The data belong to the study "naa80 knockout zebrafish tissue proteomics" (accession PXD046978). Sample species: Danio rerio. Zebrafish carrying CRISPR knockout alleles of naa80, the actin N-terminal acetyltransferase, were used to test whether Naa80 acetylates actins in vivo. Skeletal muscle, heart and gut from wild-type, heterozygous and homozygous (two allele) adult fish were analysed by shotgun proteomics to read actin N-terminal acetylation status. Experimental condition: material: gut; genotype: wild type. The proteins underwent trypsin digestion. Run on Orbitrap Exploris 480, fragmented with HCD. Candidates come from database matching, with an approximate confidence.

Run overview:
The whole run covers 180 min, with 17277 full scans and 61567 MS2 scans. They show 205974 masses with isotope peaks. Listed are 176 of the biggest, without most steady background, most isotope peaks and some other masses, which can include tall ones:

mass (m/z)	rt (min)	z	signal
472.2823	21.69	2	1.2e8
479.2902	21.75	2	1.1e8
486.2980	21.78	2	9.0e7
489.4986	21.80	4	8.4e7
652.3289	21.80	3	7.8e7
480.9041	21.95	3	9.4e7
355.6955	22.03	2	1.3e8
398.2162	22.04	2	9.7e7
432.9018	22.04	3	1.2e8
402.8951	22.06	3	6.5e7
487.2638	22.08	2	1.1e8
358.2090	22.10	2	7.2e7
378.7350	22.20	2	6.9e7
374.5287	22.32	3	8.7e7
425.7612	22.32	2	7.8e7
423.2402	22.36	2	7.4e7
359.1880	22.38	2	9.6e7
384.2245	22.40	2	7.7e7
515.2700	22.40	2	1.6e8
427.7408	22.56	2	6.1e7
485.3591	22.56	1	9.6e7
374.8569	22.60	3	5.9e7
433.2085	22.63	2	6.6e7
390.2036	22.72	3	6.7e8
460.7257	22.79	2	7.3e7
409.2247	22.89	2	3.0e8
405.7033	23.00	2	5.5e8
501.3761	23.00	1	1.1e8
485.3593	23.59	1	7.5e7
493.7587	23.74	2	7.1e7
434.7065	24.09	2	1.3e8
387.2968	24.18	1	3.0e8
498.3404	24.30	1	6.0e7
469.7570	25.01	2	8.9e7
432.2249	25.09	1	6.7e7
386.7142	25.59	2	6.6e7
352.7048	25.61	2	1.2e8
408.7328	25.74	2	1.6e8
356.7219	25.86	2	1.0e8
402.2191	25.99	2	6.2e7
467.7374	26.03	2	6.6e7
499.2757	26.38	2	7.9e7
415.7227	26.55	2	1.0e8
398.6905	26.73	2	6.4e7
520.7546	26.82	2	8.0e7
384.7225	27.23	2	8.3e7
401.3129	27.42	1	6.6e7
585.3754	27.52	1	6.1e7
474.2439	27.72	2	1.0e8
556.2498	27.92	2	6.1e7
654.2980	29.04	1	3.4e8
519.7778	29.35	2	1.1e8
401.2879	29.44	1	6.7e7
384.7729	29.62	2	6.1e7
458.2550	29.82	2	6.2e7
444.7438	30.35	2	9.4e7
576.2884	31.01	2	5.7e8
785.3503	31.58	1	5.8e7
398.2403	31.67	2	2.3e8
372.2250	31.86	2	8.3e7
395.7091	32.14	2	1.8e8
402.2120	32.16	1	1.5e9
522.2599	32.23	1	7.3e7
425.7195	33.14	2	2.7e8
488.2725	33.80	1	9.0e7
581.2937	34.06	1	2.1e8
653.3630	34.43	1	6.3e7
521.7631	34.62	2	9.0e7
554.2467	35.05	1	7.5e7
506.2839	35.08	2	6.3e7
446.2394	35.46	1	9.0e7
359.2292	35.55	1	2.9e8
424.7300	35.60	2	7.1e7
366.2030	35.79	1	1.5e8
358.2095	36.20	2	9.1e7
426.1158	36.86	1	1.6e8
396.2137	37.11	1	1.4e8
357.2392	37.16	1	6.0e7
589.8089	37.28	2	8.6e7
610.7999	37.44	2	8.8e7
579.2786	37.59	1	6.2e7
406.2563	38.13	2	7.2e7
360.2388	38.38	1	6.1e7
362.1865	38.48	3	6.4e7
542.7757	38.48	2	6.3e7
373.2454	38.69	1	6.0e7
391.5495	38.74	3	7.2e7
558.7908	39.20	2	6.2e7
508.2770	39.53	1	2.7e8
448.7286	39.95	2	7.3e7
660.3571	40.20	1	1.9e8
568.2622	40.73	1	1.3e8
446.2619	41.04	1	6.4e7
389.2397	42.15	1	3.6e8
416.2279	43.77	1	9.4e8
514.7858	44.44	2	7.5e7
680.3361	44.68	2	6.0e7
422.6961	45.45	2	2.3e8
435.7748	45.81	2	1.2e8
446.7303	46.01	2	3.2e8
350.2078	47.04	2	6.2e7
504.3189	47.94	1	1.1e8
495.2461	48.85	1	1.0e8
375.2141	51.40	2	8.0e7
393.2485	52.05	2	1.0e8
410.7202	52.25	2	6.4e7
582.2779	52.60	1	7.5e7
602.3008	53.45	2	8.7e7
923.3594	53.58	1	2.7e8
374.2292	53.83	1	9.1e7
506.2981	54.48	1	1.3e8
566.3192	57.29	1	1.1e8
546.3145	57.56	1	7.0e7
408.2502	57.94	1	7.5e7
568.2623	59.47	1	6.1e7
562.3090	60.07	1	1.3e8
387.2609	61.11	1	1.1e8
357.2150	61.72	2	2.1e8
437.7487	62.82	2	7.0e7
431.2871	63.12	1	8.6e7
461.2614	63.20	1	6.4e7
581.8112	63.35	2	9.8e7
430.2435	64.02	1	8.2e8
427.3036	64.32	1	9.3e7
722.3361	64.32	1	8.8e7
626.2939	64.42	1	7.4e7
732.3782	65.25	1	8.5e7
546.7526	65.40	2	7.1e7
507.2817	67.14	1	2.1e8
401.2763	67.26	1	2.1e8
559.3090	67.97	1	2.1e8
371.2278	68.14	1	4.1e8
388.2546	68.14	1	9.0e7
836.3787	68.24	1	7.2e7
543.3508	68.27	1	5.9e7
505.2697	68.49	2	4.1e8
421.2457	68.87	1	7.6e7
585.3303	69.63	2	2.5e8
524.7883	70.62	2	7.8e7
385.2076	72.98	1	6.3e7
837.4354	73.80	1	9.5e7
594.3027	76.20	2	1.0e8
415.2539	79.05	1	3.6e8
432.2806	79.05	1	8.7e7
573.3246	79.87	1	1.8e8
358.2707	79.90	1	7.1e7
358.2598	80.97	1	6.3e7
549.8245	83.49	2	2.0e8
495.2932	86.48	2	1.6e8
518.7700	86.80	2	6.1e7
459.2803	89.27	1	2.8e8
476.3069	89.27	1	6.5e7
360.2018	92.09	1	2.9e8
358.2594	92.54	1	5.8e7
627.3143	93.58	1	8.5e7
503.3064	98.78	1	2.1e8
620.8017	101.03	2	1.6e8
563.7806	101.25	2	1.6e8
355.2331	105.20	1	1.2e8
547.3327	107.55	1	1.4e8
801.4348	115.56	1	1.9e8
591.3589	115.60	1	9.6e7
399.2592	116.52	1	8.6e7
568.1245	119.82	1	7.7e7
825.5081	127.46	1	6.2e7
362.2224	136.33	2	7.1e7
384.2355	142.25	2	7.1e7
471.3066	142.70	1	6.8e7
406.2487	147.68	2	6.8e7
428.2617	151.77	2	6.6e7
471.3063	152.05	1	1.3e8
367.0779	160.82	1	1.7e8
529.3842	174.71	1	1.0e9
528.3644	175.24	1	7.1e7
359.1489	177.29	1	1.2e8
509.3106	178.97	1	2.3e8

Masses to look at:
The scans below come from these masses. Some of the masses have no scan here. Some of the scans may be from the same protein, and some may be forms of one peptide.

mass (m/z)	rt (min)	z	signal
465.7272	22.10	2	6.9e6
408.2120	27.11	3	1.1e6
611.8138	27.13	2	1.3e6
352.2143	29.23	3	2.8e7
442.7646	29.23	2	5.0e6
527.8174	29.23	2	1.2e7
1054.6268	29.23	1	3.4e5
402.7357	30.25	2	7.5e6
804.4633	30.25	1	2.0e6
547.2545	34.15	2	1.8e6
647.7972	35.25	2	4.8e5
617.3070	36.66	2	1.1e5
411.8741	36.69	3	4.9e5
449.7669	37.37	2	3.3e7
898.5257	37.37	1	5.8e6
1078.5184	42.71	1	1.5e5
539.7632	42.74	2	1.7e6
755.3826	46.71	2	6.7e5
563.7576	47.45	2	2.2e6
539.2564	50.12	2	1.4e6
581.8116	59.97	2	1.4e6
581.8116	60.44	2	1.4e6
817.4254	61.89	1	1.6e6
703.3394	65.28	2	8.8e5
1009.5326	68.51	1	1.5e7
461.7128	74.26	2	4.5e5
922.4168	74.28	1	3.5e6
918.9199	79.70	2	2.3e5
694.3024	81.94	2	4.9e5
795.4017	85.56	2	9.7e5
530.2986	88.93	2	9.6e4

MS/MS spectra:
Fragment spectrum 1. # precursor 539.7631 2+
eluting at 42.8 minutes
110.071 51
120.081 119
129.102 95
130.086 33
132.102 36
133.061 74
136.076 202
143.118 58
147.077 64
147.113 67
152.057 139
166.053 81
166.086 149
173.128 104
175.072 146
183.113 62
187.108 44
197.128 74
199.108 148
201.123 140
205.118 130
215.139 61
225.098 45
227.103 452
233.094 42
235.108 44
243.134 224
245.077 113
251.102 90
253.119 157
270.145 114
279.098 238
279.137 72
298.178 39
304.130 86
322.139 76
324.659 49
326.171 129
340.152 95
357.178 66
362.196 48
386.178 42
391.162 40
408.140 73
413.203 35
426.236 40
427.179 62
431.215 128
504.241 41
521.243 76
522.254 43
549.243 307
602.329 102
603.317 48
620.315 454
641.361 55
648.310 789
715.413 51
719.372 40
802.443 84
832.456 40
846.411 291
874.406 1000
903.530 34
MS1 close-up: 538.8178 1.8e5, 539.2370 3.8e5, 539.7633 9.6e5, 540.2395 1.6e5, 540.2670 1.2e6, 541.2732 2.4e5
Peak assignments:
| m/z | ion |
|---|---|
| 205.118 | y2 +VS |
| 431.215 | y4 +PE |
| 386.178 | b3 +RDN |
| 549.243 | b4 +Y |
| 648.310 | b5 +V |
| 324.659 | b5²⁺ |
| 874.406 | b7 +PE |
| 187.108 | y2-H2O |
| 413.203 | y4-H2O |
| 620.315 | a5 |
| 846.411 | a7 |
| 326.171 | int. VPE |
| 136.076 | Imm-Y |
Suggested sequence: RDNYVPEVS - probable, 90%

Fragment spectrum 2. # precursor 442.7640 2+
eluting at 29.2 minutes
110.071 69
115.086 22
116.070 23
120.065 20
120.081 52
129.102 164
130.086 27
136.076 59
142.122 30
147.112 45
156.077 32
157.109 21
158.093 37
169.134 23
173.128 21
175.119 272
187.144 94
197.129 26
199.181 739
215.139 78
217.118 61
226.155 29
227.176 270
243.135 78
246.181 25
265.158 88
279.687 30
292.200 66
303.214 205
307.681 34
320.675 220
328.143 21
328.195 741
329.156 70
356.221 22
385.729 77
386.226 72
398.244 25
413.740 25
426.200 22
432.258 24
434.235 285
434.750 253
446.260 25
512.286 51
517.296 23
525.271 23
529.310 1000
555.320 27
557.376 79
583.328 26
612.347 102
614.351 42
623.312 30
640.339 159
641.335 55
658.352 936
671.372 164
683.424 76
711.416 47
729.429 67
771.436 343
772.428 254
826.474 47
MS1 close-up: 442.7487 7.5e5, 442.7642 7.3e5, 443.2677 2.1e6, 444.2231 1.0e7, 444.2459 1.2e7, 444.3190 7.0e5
Peak assignments:
| m/z | ion |
|---|---|
| 175.119 | y1 +R |
| 303.214 | y2 +K |
| 432.258 | y3 +E |
| 529.310 | y4 +P |
| 265.158 | y4²⁺ |
| 658.352 | y5 +E |
| 771.436 | y6 +I |
| 386.226 | y6²⁺ |
| 227.176 | b2 +II |
| 356.221 | b3 +E |
| 157.109 | y1-H2O |
| 158.093 | y1-NH3 |
| 512.286 | y4-NH3 |
| 640.339 | y5-H2O |
| 320.675 | y5-H2O²⁺ |
| 199.181 | a2 |
| 215.139 | int. IE-CO |
| 243.135 | int. IE |
Suggested sequence: IIEPEKR - confident, 99%

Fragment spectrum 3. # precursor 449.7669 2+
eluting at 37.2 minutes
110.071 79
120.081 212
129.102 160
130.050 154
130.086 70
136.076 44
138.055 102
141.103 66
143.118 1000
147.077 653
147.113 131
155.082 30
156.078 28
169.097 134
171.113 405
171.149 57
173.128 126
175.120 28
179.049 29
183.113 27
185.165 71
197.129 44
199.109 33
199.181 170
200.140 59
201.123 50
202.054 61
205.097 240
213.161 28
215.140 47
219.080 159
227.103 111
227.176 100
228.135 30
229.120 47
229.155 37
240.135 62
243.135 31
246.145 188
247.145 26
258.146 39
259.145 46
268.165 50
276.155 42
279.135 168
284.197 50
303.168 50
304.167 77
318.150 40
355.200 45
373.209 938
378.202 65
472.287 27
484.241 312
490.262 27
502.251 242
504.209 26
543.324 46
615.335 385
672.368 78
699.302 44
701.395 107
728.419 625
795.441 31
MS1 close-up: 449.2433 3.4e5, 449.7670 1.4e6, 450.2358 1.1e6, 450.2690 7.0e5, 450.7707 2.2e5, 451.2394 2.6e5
Peak assignments:
| m/z | ion |
|---|---|
| 147.113 | y1 +K |
| 276.155 | y2 +E |
| 373.209 | y3 +P |
| 502.251 | y4 +E |
| 615.335 | y5 +I |
| 728.419 | y6 +I |
| 171.113 | b2 +AV |
| 284.197 | b3 +I |
| 129.102 | y1-H2O |
| 130.086 | y1-NH3 |
| 258.146 | y2-H2O |
| 355.200 | y3-H2O |
| 484.241 | y4-H2O |
| 143.118 | a2 |
| 185.165 | int. VI-CO |
| 199.109 | int. EP-CO |
| 199.181 | int. II-CO |
| 213.161 | int. VI |
| 215.140 | int. IE-CO |
| 227.103 | int. EP |
| 227.176 | int. II |
| 243.135 | int. IE |
Suggested sequence: AVIIEPEK - confident, 99%

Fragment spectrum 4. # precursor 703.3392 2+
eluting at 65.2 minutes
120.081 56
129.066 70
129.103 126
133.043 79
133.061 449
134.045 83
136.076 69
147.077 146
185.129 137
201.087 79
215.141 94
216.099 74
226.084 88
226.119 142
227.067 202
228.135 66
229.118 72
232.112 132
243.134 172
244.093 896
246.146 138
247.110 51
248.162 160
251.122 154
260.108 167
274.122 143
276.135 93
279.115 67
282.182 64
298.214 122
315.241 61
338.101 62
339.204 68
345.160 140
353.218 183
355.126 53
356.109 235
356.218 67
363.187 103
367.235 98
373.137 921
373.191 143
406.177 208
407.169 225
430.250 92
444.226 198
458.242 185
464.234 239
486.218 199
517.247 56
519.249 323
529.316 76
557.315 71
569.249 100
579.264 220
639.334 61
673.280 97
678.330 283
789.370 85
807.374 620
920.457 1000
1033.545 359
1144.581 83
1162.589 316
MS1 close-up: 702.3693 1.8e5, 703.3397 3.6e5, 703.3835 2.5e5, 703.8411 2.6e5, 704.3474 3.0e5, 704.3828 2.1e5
Peak assignments:
| m/z | ion |
|---|---|
| 248.162 | y2 +TK |
| 363.187 | y3 +D |
| 464.234 | y4 +T |
| 579.264 | y5 +D |
| 678.330 | y6 +V |
| 807.374 | y7 +E |
| 920.457 | y8 +I |
| 1033.545 | y9 +I |
| 1162.589 | y10 +E |
| 244.093 | b2 +DQ |
| 373.137 | b3 +E |
| 486.218 | b4 +I |
| 129.103 | y1-H2O |
| 789.370 | y7-H2O |
| 1144.581 | y10-H2O |
| 226.084 | b2-H2O |
| 227.067 | b2-NH3 |
| 355.126 | b3-H2O |
| 356.109 | b3-NH3 |
| 216.099 | a2 |
| 215.141 | int. EI-CO |
| 229.118 | int. EV |
| 243.134 | int. EI |
| 356.218 | int. EII |
Suggested sequence: DQEIIEVDTDTK - confident, 99%

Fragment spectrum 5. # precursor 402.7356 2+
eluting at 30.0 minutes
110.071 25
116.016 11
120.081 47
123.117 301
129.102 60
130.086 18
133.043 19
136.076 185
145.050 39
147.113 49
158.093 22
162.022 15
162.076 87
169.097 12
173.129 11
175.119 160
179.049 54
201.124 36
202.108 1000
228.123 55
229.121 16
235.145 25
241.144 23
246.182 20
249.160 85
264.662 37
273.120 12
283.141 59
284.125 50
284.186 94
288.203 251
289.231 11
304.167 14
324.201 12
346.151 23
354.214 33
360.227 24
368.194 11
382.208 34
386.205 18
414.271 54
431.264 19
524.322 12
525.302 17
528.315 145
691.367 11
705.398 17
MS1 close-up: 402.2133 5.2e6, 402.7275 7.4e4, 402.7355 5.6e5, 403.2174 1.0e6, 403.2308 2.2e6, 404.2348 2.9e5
Peak assignments:
| m/z | ion |
|---|---|
| 147.113 | y1 +K |
| 246.182 | y2 +V |
| 360.227 | y3 +N |
| 431.264 | y4 +A |
| 528.315 | y5 +P |
| 264.662 | y5²⁺ |
| 129.102 | y1-H2O |
| 130.086 | y1-NH3 |
| 249.160 | a2 |
| 136.076 | Imm-Y |
Suggested sequence: LYPANVK - probable, 95%

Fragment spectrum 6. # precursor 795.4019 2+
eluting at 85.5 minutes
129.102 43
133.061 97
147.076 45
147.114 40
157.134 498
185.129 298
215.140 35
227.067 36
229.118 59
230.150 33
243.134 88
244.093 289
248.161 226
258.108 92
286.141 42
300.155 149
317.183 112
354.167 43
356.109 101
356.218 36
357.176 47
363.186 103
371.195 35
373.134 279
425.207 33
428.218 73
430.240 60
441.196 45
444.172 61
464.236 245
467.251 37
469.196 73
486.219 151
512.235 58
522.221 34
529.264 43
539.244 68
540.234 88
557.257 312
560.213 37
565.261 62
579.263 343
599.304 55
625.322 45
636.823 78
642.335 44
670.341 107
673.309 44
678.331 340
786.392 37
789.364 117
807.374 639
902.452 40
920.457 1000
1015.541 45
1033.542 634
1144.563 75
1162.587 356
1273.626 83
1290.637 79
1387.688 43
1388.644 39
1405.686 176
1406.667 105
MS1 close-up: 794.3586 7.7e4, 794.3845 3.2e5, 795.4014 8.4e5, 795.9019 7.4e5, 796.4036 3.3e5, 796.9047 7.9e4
Compared with scan 4, the neutral mass is about 184.13 Da heavier. Recurring here: that scan's y3, y4, y5, y6, y7, y8, y9 and y10. Shifted by that mass: that scan's b2 to 428.218 (b4 here), b3 to 557.257 (b5 here), b4 to 670.341 (b6 here).
Peak assignments:
| m/z | ion |
|---|---|
| 147.114 | y1 +K |
| 248.161 | y2 +T |
| 363.186 | y3 +D |
| 464.236 | y4 +T |
| 579.263 | y5 +D |
| 678.331 | y6 +V |
| 807.374 | y7 +E |
| 920.457 | y8 +I |
| 1033.542 | y9 +I |
| 1162.587 | y10 +E |
| 1290.637 | y11 +Q |
| 185.129 | b2 +AL |
| 300.155 | b3 +D |
| 428.218 | b4 +Q |
| 557.257 | b5 +E |
| 670.341 | b6 +I |
| 129.102 | y1-H2O |
| 230.150 | y2-H2O |
| 789.364 | y7-H2O |
| 902.452 | y8-H2O |
| 1015.541 | y9-H2O |
| 1273.626 | y11-NH3 |
| 636.823 | y11-H2O²⁺ |
| 1388.644 | y12-NH3 |
| 539.244 | b5-H2O |
| 540.234 | b5-NH3 |
| 157.134 | a2 |
| 529.264 | a5 |
| 786.392 | prec-H2O²⁺ |
| 215.140 | int. EI-CO |
| 229.118 | int. LD |
| 243.134 | int. EI |
| 244.093 | int. DQ |
| 258.108 | int. QE |
| 356.218 | int. EII |
| 357.176 | int. LDQ |
| 371.195 | int. QEI |
| 373.134 | int. DQE |
| 486.219 | int. LDQE |
Suggested sequence: ALDQEIIEVDTDTK - confident, 99%

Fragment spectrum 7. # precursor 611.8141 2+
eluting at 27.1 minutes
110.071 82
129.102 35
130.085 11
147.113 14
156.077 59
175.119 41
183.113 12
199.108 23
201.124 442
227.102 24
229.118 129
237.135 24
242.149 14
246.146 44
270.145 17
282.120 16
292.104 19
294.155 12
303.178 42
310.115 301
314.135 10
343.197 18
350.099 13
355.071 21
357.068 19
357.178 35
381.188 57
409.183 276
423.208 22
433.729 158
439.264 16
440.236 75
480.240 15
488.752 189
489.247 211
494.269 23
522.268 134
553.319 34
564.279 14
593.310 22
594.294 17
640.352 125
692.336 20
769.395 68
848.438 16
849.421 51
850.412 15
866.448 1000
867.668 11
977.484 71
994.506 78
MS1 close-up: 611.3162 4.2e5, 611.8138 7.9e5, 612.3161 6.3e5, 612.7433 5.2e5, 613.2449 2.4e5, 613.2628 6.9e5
Peak assignments:
| m/z | ion |
|---|---|
| 175.119 | y1 +R |
| 303.178 | y2 +Q |
| 440.236 | y3 +H |
| 553.319 | y4 +I |
| 640.352 | y5 +S |
| 769.395 | y6 +E |
| 866.448 | y7 +P |
| 433.729 | y7²⁺ |
| 994.506 | y8 +Q |
| 229.118 | b2 +DI |
| 357.178 | b3 +Q |
| 423.208 | y3-NH3 |
| 848.438 | y7-H2O |
| 849.421 | y7-NH3 |
| 977.484 | y8-NH3 |
| 488.752 | y8-H2O²⁺ |
| 489.247 | y8-NH3²⁺ |
| 201.124 | a2 |
| 199.108 | int. PE-CO |
| 227.102 | int. PE |
| 242.149 | int. IQ |
| 314.135 | int. PES |
| 564.279 | int. PESIH |
| 692.336 | int. PESIHQ |
| 110.071 | Imm-H |
Suggested sequence: DIQPESIHQR - confident, 99%

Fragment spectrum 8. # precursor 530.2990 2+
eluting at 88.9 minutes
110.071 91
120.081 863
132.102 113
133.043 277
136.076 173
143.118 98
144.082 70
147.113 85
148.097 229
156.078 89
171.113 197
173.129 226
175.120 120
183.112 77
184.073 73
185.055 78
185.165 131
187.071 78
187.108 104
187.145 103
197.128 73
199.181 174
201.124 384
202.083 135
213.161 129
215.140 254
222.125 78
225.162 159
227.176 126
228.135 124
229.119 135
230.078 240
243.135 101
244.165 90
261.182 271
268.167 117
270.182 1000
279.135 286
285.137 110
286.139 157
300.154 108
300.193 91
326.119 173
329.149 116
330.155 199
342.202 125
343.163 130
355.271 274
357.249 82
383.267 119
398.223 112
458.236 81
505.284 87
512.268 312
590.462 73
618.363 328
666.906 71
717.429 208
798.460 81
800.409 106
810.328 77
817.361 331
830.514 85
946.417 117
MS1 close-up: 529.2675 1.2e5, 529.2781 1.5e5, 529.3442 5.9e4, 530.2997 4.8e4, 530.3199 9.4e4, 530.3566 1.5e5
Peak assignments:
| m/z | ion |
|---|---|
| 147.113 | y1 +K |
| 505.284 | y4 +NMI |
| 618.363 | y5 +I |
| 717.429 | y6 +V |
| 830.514 | y7 +L |
| 230.078 | b2 +ND |
| 343.163 | b3 +L |
| 800.409 | b7 |
| 202.083 | a2 |
Suggested sequence: NDLVINMIK - probable, 85%

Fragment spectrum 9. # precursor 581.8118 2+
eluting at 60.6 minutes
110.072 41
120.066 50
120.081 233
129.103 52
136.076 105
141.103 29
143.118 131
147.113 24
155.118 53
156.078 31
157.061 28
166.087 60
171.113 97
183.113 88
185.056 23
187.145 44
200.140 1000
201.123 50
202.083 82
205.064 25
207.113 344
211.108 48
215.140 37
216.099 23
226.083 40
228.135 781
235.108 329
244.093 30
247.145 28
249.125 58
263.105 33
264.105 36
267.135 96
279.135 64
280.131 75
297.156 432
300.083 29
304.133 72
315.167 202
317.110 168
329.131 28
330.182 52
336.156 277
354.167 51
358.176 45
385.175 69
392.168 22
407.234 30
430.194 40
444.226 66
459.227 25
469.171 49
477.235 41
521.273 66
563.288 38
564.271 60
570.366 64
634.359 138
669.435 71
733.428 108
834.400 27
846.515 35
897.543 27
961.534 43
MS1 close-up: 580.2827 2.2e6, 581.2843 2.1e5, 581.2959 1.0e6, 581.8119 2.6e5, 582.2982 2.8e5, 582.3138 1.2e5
Peak assignments:
| m/z | ion |
|---|---|
| 147.113 | y1 +K |
| 407.234 | y3 +M[Oxidation]I |
| 521.273 | y4 +N |
| 634.359 | y5 +I |
| 733.428 | y6 +V |
| 846.515 | y7 +L |
| 961.534 | y8 +D |
| 202.083 | b2 +SN |
| 317.110 | b3 +D |
| 430.194 | b4 +L |
| 129.103 | y1-H2O |
| 570.366 | y5-CH4SO |
| 669.435 | y6-CH4SO |
| 897.543 | y8-CH4SO |
| 185.056 | b2-NH3 |
| 300.083 | b3-NH3 |
Suggested sequence: SNDLVINM[Oxidation]IK - probable, 90%

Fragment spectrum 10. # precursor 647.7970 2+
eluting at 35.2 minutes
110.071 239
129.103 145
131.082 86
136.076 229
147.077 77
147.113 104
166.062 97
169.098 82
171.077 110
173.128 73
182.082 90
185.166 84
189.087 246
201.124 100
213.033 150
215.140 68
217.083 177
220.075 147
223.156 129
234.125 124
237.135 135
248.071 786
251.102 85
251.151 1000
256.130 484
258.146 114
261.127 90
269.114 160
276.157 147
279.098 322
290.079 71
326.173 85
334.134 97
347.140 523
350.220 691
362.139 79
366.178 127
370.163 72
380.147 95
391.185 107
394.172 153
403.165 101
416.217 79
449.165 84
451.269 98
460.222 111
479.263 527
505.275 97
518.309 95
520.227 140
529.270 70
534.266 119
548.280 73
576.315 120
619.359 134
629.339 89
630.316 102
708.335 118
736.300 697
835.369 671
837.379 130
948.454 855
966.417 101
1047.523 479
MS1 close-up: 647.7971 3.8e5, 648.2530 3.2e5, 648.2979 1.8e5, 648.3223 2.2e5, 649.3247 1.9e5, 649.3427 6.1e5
Peak assignments:
| m/z | ion |
|---|---|
| 147.113 | y1 +K |
| 276.157 | y2 +E |
| 391.185 | y3 +D |
| 520.227 | y4 +E |
| 736.300 | y6 +SE |
| 835.369 | y7 +V |
| 948.454 | y8 +L |
| 1047.523 | y9 +V |
| 248.071 | b2 +SC[Carbamidomethyl] |
| 347.140 | b3 +V |
| 460.222 | b4 +L |
| 129.103 | y1-H2O |
| 258.146 | y2-H2O |
| 220.075 | a2 |
Suggested sequence: SC[Carbamidomethyl]VLVSEEDEK - confident, 99%

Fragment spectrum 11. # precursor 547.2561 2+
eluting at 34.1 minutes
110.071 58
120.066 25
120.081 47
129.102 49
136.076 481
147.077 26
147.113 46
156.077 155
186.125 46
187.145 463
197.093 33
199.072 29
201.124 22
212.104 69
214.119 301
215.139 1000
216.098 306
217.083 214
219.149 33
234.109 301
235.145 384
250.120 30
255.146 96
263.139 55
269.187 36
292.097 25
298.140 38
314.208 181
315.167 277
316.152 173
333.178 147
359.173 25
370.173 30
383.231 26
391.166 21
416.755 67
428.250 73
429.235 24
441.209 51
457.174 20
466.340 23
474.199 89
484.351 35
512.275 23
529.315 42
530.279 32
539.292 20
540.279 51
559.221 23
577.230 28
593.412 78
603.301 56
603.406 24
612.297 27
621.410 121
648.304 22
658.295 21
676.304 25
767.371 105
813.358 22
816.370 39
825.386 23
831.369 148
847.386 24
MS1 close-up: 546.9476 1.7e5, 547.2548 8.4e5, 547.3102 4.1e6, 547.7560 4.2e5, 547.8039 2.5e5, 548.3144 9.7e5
Peak assignments:
| m/z | ion |
|---|---|
| 156.077 | y1 +H |
| 255.146 | y2 +V |
| 370.173 | y3 +D |
| 441.209 | y4 +A |
| 540.279 | y5 +V |
| 831.369 | y8 +GSM[Oxidation] |
| 263.139 | b2 +YV |
| 767.371 | y8-CH4SO |
| 813.358 | y8-H2O |
| 235.145 | a2 |
| 292.097 | int. GSM[Oxidation] |
| 391.166 | int. VGSM[Oxidation] |
| 110.071 | Imm-H |
| 136.076 | Imm-Y |
Suggested sequence: YVGSM[Oxidation]VADVH - likely, 80%

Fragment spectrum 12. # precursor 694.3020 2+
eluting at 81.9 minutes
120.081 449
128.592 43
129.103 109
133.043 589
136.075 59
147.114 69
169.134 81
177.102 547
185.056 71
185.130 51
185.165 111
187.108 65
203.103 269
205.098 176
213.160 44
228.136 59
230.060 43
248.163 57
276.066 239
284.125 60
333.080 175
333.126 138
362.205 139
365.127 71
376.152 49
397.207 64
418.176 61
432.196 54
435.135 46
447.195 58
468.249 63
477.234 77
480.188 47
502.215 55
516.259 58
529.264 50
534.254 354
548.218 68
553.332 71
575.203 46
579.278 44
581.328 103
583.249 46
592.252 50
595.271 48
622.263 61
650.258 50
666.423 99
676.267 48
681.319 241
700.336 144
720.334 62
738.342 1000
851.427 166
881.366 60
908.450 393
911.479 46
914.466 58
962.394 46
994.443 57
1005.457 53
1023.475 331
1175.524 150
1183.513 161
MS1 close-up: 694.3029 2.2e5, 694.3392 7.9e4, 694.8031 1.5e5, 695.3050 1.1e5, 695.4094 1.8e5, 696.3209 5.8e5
Peak assignments: none
Suggested sequence: none found

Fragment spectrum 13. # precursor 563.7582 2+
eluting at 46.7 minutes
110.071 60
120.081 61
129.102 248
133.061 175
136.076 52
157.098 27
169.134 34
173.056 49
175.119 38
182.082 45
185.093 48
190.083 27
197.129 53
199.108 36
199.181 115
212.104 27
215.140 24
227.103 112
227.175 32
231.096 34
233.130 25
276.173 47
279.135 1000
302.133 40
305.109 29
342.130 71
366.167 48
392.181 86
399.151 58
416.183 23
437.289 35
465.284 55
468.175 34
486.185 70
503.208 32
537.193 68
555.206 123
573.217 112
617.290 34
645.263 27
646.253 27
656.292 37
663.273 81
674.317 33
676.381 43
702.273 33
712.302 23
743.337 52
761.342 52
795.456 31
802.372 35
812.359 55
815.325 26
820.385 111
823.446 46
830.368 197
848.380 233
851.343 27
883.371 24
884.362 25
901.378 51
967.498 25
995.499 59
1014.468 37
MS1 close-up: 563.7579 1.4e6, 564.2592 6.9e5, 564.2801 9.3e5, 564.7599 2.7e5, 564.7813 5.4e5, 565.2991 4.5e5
Peak assignments:
| m/z | ion |
|---|---|
| 182.082 | y1 +Y |
| 279.135 | y2 +P |
| 366.167 | y3 +S |
| 851.343 | y8 |
| 276.173 | b2 +KF |
| 617.290 | b5 +PED |
| 674.317 | b6 +G |
| 761.342 | b7 +S |
| 848.380 | b8 +S |
| 743.337 | b7-H2O |
| 830.368 | b8-H2O |
| 416.183 | b8-NH3²⁺ |
| 820.385 | a8 |
| 157.098 | int. SP-CO |
| 173.056 | int. DG |
| 185.093 | int. SP |
| 199.108 | int. PE-CO |
| 227.103 | int. PE |
| 342.130 | int. PED |
| 399.151 | int. PEDG |
| 486.185 | int. PEDGS |
| 573.217 | int. PEDGSS |
| 120.081 | Imm-F |
| 136.076 | Imm-Y |
Suggested sequence: KFPEDGSSPY - confident, 99%

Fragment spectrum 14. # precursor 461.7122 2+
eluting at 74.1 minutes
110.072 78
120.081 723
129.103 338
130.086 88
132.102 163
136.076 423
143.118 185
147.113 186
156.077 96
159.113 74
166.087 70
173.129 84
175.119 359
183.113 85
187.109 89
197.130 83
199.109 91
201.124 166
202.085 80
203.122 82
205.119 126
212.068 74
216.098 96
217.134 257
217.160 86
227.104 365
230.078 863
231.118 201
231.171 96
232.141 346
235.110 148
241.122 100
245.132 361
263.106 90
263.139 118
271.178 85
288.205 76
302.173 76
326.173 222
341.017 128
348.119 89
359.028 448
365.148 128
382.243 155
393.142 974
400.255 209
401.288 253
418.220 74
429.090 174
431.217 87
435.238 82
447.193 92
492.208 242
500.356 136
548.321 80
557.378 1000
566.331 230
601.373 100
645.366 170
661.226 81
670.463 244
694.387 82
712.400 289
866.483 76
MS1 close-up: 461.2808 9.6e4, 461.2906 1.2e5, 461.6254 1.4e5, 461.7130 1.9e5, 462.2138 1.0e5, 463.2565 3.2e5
Compared with scan 1, this peptide measures about 156.10 Da lighter. Shared peaks include scan 1's y2 and y4. Moved by the same mass: scan 1's b3 to 230.078 (b2 here), b4 to 393.142 (b3 here), b5 to 492.208 (b4 here).
Peak assignments:
| m/z | ion |
|---|---|
| 205.119 | y2 +VS |
| 431.217 | y4 +PE |
| 230.078 | b2 +DN |
| 393.142 | b3 +Y |
| 492.208 | b4 +V |
| 187.109 | y2-H2O |
| 212.068 | b2-H2O |
| 202.085 | a2 |
| 365.148 | a3 |
| 326.173 | int. VPE |
| 136.076 | Imm-Y |
Suggested sequence: DNYVPEVS - probable, 90%

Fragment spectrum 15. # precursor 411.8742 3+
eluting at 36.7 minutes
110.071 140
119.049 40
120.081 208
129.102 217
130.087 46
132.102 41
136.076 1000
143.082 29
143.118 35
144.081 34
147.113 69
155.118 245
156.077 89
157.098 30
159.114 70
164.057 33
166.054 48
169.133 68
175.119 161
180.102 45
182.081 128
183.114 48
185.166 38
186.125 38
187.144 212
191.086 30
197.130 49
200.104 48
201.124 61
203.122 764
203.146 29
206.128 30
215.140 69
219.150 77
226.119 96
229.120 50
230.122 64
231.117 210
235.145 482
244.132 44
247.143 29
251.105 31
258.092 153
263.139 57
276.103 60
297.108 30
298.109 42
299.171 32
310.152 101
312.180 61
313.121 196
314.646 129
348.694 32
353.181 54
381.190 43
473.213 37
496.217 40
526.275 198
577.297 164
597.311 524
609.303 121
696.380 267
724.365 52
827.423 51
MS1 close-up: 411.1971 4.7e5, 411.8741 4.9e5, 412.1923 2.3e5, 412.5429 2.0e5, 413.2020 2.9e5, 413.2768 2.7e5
Peak assignments:
| m/z | ion |
|---|---|
| 175.119 | y1 +R |
| 312.180 | y2 +H |
| 206.128 | y3²⁺ +V |
| 526.275 | y4 +D |
| 597.311 | y5 +A |
| 696.380 | y6 +V |
| 348.694 | y6²⁺ |
| 827.423 | y7 +M |
| 263.139 | b2 +YV |
| 235.145 | a2 |
| 226.119 | int. VGS-H2O |
| 244.132 | int. VGS |
| 258.092 | int. GSM-H2O |
| 276.103 | int. GSM |
| 110.071 | Imm-H |
| 136.076 | Imm-Y |
Suggested sequence: YVGSMVADVHR - confident, 99%

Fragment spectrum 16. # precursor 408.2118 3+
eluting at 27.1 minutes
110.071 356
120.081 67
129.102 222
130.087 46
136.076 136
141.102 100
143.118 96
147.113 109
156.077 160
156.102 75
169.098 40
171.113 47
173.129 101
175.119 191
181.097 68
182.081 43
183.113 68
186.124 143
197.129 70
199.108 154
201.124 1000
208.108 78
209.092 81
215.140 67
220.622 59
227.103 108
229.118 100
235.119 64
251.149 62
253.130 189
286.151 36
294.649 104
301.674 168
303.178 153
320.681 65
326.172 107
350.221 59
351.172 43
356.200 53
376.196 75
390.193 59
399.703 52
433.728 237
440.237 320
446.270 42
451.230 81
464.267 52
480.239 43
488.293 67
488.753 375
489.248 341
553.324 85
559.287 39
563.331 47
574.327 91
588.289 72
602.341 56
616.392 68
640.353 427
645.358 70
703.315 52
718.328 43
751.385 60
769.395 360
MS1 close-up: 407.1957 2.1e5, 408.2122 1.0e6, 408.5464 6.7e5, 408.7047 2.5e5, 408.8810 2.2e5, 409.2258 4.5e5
The same neutral mass as scan 7, in a different charge state and at about the same time. Shared peaks include scan 7's b2, y1, y2, y3, y4, y5, y6 and y7²⁺.
Peak assignments:
| m/z | ion |
|---|---|
| 175.119 | y1 +R |
| 303.178 | y2 +Q |
| 440.237 | y3 +H |
| 220.622 | y3²⁺ |
| 553.324 | y4 +I |
| 640.353 | y5 +S |
| 320.681 | y5²⁺ |
| 769.395 | y6 +E |
| 433.728 | y7²⁺ +P |
| 229.118 | b2 +DI |
| 286.151 | y2-NH3 |
| 751.385 | y6-H2O |
| 376.196 | y6-H2O²⁺ |
| 488.753 | y8-H2O²⁺ |
| 489.248 | y8-NH3²⁺ |
| 201.124 | a2 |
| 199.108 | int. PE-CO |
| 209.092 | int. PE-H2O |
| 227.103 | int. PE |
| 251.149 | int. IH |
| 110.071 | Imm-H |
Suggested sequence: DIQPESIHQR - confident, 99%

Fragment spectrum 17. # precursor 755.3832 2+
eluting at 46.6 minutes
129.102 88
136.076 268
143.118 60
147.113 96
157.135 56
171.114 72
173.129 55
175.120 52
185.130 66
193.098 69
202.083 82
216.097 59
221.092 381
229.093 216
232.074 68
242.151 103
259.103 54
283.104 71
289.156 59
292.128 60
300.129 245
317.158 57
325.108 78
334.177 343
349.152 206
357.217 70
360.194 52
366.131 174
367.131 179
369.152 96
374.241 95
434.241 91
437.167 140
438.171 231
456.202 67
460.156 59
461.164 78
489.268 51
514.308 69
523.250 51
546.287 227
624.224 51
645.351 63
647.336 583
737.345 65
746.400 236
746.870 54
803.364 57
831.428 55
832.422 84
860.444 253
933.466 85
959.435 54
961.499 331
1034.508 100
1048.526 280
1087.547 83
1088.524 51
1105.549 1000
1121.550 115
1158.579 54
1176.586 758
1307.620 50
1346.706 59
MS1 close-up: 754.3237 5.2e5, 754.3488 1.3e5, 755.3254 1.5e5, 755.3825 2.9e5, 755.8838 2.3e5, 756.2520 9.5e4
Peak assignments:
| m/z | ion |
|---|---|
| 147.113 | y1 +K |
| 374.241 | y3 +QV |
| 489.268 | y4 +D |
| 546.287 | y5 +G |
| 647.336 | y6 +T |
| 746.400 | y7 +V |
| 860.444 | y8 +N |
| 961.499 | y9 +T |
| 1048.526 | y10 +S |
| 1105.549 | y11 +G |
| 1176.586 | y12 +A |
| 1346.706 | y14 +GI |
| 221.092 | b2 +YG |
| 334.177 | b3 +I |
| 129.102 | y1-H2O |
| 357.217 | y3-NH3 |
| 1087.547 | y11-H2O |
| 1088.524 | y11-NH3 |
| 1158.579 | y12-H2O |
| 193.098 | a2 |
| 746.870 | prec-NH3²⁺ |
| 143.118 | int. GI-CO |
| 157.135 | int. IA-CO |
| 171.114 | int. GI |
| 185.130 | int. IA |
| 216.097 | int. TN |
| 242.151 | int. GIA |
| 136.076 | Imm-Y |
Suggested sequence: YGIAGSTNVTGDQVK - confident, 99%

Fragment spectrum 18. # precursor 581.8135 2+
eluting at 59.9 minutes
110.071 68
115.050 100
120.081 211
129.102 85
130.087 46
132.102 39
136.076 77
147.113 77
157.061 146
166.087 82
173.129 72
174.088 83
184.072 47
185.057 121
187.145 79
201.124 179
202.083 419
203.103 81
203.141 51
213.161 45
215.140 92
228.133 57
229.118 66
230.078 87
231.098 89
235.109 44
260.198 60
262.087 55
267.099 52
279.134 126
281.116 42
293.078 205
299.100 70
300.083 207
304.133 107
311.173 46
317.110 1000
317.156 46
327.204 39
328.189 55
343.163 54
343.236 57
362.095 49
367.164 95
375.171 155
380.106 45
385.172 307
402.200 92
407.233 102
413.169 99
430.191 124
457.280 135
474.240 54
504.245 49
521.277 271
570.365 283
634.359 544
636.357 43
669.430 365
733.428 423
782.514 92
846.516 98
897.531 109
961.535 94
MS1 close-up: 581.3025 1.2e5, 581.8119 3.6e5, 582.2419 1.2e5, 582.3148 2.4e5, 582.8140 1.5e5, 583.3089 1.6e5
Same precursor as scan 9. Shared peaks include that scan's b4, y1, y3, y4, y5, y6, y7 and y8.
Peak assignments:
| m/z | ion |
|---|---|
| 147.113 | y1 +K |
| 260.198 | y2 +I |
| 407.233 | y3 +M[Oxidation] |
| 521.277 | y4 +N |
| 634.359 | y5 +I |
| 733.428 | y6 +V |
| 846.516 | y7 +L |
| 961.535 | y8 +D |
| 202.083 | b2 +SN |
| 317.110 | b3 +D |
| 430.191 | b4 +L |
| 129.102 | y1-H2O |
| 130.087 | y1-NH3 |
| 343.236 | y3-CH4SO |
| 457.280 | y4-CH4SO |
| 504.245 | y4-NH3 |
| 570.365 | y5-CH4SO |
| 669.430 | y6-CH4SO |
| 782.514 | y7-CH4SO |
| 184.072 | b2-H2O |
| 185.057 | b2-NH3 |
| 299.100 | b3-H2O |
| 300.083 | b3-NH3 |
| 413.169 | b4-NH3 |
| 174.088 | a2 |
| 402.200 | a4 |
| 201.124 | int. DL-CO |
| 213.161 | int. LV |
| 228.133 | int. IN |
| 229.118 | int. DL |
| 230.078 | int. ND |
| 262.087 | int. NM[Oxidation] |
| 327.204 | int. VIN |
| 328.189 | int. DLV |
| 343.163 | int. NDL |
| 375.171 | int. INM[Oxidation] |
| 474.240 | int. VINM[Oxidation] |
Suggested sequence: SNDLVINM[Oxidation]IK - confident, 99%

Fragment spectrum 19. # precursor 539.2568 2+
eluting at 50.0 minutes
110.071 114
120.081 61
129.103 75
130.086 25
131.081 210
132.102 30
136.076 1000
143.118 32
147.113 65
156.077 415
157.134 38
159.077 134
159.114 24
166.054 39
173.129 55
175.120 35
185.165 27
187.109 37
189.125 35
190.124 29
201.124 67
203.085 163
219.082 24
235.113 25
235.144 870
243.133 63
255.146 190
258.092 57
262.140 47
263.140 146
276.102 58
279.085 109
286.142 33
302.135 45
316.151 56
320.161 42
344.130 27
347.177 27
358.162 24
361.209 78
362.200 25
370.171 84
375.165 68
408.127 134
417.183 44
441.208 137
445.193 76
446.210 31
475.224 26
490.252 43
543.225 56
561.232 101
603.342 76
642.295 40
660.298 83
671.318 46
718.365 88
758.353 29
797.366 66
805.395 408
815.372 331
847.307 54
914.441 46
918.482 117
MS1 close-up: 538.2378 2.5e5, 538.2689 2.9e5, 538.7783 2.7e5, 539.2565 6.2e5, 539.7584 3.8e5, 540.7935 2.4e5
Compared with scan 15, the neutral mass is about 156.10 Da lighter. The peaks in common include that scan's b2. Moved by the same mass: that scan's y2 to 156.077 (y1 here), y4 to 370.171 (y3 here), y5 to 441.208 (y4 here), y7 to 671.318 (y6 here).
Peak assignments:
| m/z | ion |
|---|---|
| 156.077 | y1 +H |
| 255.146 | y2 +V |
| 370.171 | y3 +D |
| 441.208 | y4 +A |
| 671.318 | y6 +MV |
| 758.353 | y7 +S |
| 815.372 | y8 +G |
| 914.441 | y9 +V |
| 263.140 | b2 +YV |
| 320.161 | b3 +G |
| 797.366 | y8-H2O |
| 235.144 | a2 |
| 219.082 | int. SM |
| 258.092 | int. GSM-H2O |
| 276.102 | int. GSM |
| 286.142 | int. VAD |
| 417.183 | int. MVAD |
| 110.071 | Imm-H |
| 136.076 | Imm-Y |
Suggested sequence: YVGSMVADVH - confident, 99%

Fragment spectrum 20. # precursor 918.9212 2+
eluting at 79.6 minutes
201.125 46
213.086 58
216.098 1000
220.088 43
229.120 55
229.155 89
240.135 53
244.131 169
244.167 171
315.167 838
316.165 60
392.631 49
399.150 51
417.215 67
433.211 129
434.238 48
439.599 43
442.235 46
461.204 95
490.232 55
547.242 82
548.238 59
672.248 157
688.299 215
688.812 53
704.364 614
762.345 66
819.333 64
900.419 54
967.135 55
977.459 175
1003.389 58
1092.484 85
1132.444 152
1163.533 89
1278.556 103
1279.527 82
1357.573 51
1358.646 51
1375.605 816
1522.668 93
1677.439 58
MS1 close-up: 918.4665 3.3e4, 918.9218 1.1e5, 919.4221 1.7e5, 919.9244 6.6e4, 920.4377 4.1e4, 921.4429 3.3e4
Peak assignments:
| m/z | ion |
|---|---|
| 244.167 | y2 +PK |
| 704.364 | y6 |
| 977.459 | y9 +GTD |
| 1092.484 | y10 +D |
| 1163.533 | y11 +A |
| 1278.556 | y12 +D |
| 1375.605 | y13 +P |
| 688.299 | y13²⁺ |
| 1522.668 | y14 +F |
| 216.098 | b2 +TN |
| 315.167 | b3 +V |
| 213.086 | int. PD |
| 399.150 | int. PDAD |
| 461.204 | int. PYAE |
Suggested sequence: TNVFPDADGTDPYAEPK - confident, 99%

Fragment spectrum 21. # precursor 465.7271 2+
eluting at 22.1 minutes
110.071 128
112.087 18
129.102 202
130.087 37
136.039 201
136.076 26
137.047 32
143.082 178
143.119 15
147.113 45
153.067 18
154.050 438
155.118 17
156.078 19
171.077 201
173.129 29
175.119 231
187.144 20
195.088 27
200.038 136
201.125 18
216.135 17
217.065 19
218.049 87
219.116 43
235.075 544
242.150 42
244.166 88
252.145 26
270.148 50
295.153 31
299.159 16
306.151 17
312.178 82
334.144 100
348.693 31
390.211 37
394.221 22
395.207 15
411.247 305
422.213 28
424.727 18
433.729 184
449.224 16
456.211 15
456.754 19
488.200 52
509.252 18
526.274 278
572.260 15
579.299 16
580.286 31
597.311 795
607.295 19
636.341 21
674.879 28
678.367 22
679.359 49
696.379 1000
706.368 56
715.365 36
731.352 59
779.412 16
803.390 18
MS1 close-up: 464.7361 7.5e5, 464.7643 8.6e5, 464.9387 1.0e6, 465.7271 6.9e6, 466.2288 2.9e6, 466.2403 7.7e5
Against scan 15, the neutral mass is about 303.16 Da lighter. Recurring here: scan 15's y1, y2, y4, y5, y6 and y6²⁺.
Peak assignments:
| m/z | ion |
|---|---|
| 175.119 | y1 +R |
| 312.178 | y2 +H |
| 411.247 | y3 +V |
| 526.274 | y4 +D |
| 597.311 | y5 +A |
| 299.159 | y5²⁺ |
| 696.379 | y6 +V |
| 348.693 | y6²⁺ |
| 422.213 | y7²⁺ +M[Oxidation] |
| 235.075 | b2 +SM[Oxidation] |
| 334.144 | b3 +V |
| 295.153 | y2-NH3 |
| 394.221 | y3-NH3 |
| 509.252 | y4-NH3 |
| 579.299 | y5-H2O |
| 580.286 | y5-NH3 |
| 678.367 | y6-H2O |
| 679.359 | y6-NH3 |
| 779.412 | y7-CH4SO |
| 390.211 | y7-CH4SO²⁺ |
| 171.077 | b2-CH4SO |
| 217.065 | b2-H2O |
| 270.148 | b3-CH4SO |
| 456.211 | b5-CH4SO |
| 306.151 | a3 |
| 433.729 | prec-CH4SO²⁺ |
| 110.071 | Imm-H |
| 112.087 | Imm-R-NH3 |
Suggested sequence: SM[Oxidation]VADVHR - confident, 99%

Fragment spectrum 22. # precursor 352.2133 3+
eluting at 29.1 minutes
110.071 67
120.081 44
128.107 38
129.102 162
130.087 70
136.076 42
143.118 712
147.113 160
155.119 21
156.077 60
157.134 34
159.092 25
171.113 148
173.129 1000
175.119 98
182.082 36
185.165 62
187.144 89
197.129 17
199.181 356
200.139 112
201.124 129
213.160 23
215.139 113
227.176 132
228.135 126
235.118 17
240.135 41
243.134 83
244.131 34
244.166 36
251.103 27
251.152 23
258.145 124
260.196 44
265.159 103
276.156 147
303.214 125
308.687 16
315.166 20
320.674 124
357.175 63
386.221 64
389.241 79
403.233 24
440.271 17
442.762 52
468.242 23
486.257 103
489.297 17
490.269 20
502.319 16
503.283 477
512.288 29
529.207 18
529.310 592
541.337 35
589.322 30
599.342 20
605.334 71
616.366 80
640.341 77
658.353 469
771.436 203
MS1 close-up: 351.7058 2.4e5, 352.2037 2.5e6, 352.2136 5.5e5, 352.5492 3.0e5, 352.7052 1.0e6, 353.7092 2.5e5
Relative to scan 3, the neutral mass is about 156.10 Da heavier. The peaks in common include scan 3's b2. Moved by the same mass: that scan's y1 to 303.214 (y2 here), y3 to 529.310 (y4 here), y4 to 658.353 (y5 here), y5 to 771.436 (y6 here).
Peak assignments:
| m/z | ion |
|---|---|
| 175.119 | y1 +R |
| 303.214 | y2 +K |
| 529.310 | y4 +PE |
| 265.159 | y4²⁺ |
| 658.353 | y5 +E |
| 771.436 | y6 +I |
| 386.221 | y6²⁺ |
| 442.762 | y7²⁺ +I |
| 171.113 | b2 +AV |
| 512.288 | y4-NH3 |
| 640.341 | y5-H2O |
| 320.674 | y5-H2O²⁺ |
| 143.118 | a2 |
Suggested sequence: AVIIEPEKR - confident, 99%

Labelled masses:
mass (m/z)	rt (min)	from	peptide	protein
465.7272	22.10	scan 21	SM[Oxidation]VADVHR	fbp1b
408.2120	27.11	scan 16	DIQPESIHQR	fbp1b
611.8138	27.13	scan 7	DIQPESIHQR	fbp1b
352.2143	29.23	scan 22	AVIIEPEKR	fbp1b
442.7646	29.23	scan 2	IIEPEKR	fbp1b
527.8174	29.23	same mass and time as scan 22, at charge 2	AVIIEPEKR	fbp1b
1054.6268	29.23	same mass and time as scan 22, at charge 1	AVIIEPEKR	fbp1b
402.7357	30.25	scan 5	LYPANVK	fbp1b
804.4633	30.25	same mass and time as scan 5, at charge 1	LYPANVK	fbp1b
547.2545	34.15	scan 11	YVGSM[Oxidation]VADVH (uncertain)	fbp1b, if the peptide is right
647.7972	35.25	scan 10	SC[Carbamidomethyl]VLVSEEDEK	fbp1b
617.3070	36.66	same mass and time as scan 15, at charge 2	YVGSMVADVHR	fbp1b
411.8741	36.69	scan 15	YVGSMVADVHR	fbp1b
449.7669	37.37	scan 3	AVIIEPEK	fbp1b
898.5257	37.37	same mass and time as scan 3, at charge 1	AVIIEPEK	fbp1b
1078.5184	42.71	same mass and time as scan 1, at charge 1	RDNYVPEVS	Small ribosomal subunit protein eS17 (Q5BJA1)
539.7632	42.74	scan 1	RDNYVPEVS	Small ribosomal subunit protein eS17 (Q5BJA1)
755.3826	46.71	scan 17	YGIAGSTNVTGDQVK	fbp1b
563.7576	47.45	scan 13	KFPEDGSSPY	fbp1b
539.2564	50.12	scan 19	YVGSMVADVH	fbp1b
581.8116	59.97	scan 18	SNDLVINM[Oxidation]IK	fbp1b
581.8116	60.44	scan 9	SNDLVINM[Oxidation]IK	fbp1b
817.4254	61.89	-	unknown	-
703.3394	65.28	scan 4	DQEIIEVDTDTK	Small ribosomal subunit protein eS17 (Q5BJA1)
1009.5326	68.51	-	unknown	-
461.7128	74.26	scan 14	DNYVPEVS	Small ribosomal subunit protein eS17 (Q5BJA1)
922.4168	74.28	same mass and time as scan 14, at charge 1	DNYVPEVS	Small ribosomal subunit protein eS17 (Q5BJA1)
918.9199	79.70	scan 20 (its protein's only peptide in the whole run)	TNVFPDADGTDPYAEPK	pcyt2 (rests on one peptide)
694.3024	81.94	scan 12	unknown	-
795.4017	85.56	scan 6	ALDQEIIEVDTDTK	Small ribosomal subunit protein eS17 (Q5BJA1)
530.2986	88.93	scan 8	NDLVINMIK	fbp1b

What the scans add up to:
- Scans 1, 4, 6 and 14: 4 peptides of Small ribosomal subunit protein eS17 (zgc:114188, Q5BJA1). These scans cover residues 81-103 of its 134 residues.
- Scans 2, 3, 5, 7, 8, 9, 10, 13, 15, 16, 17, 18, 19, 21 and 22: 13 peptides of Fructose-1,6-bisphosphatase 1 (fbp1b, Q7T337). These scans cover residues 58-72, 78-87, 92-111, 232-241, 245-255, 264-270 and 305-314 of its 337 residues. Scan 11 may belong here too.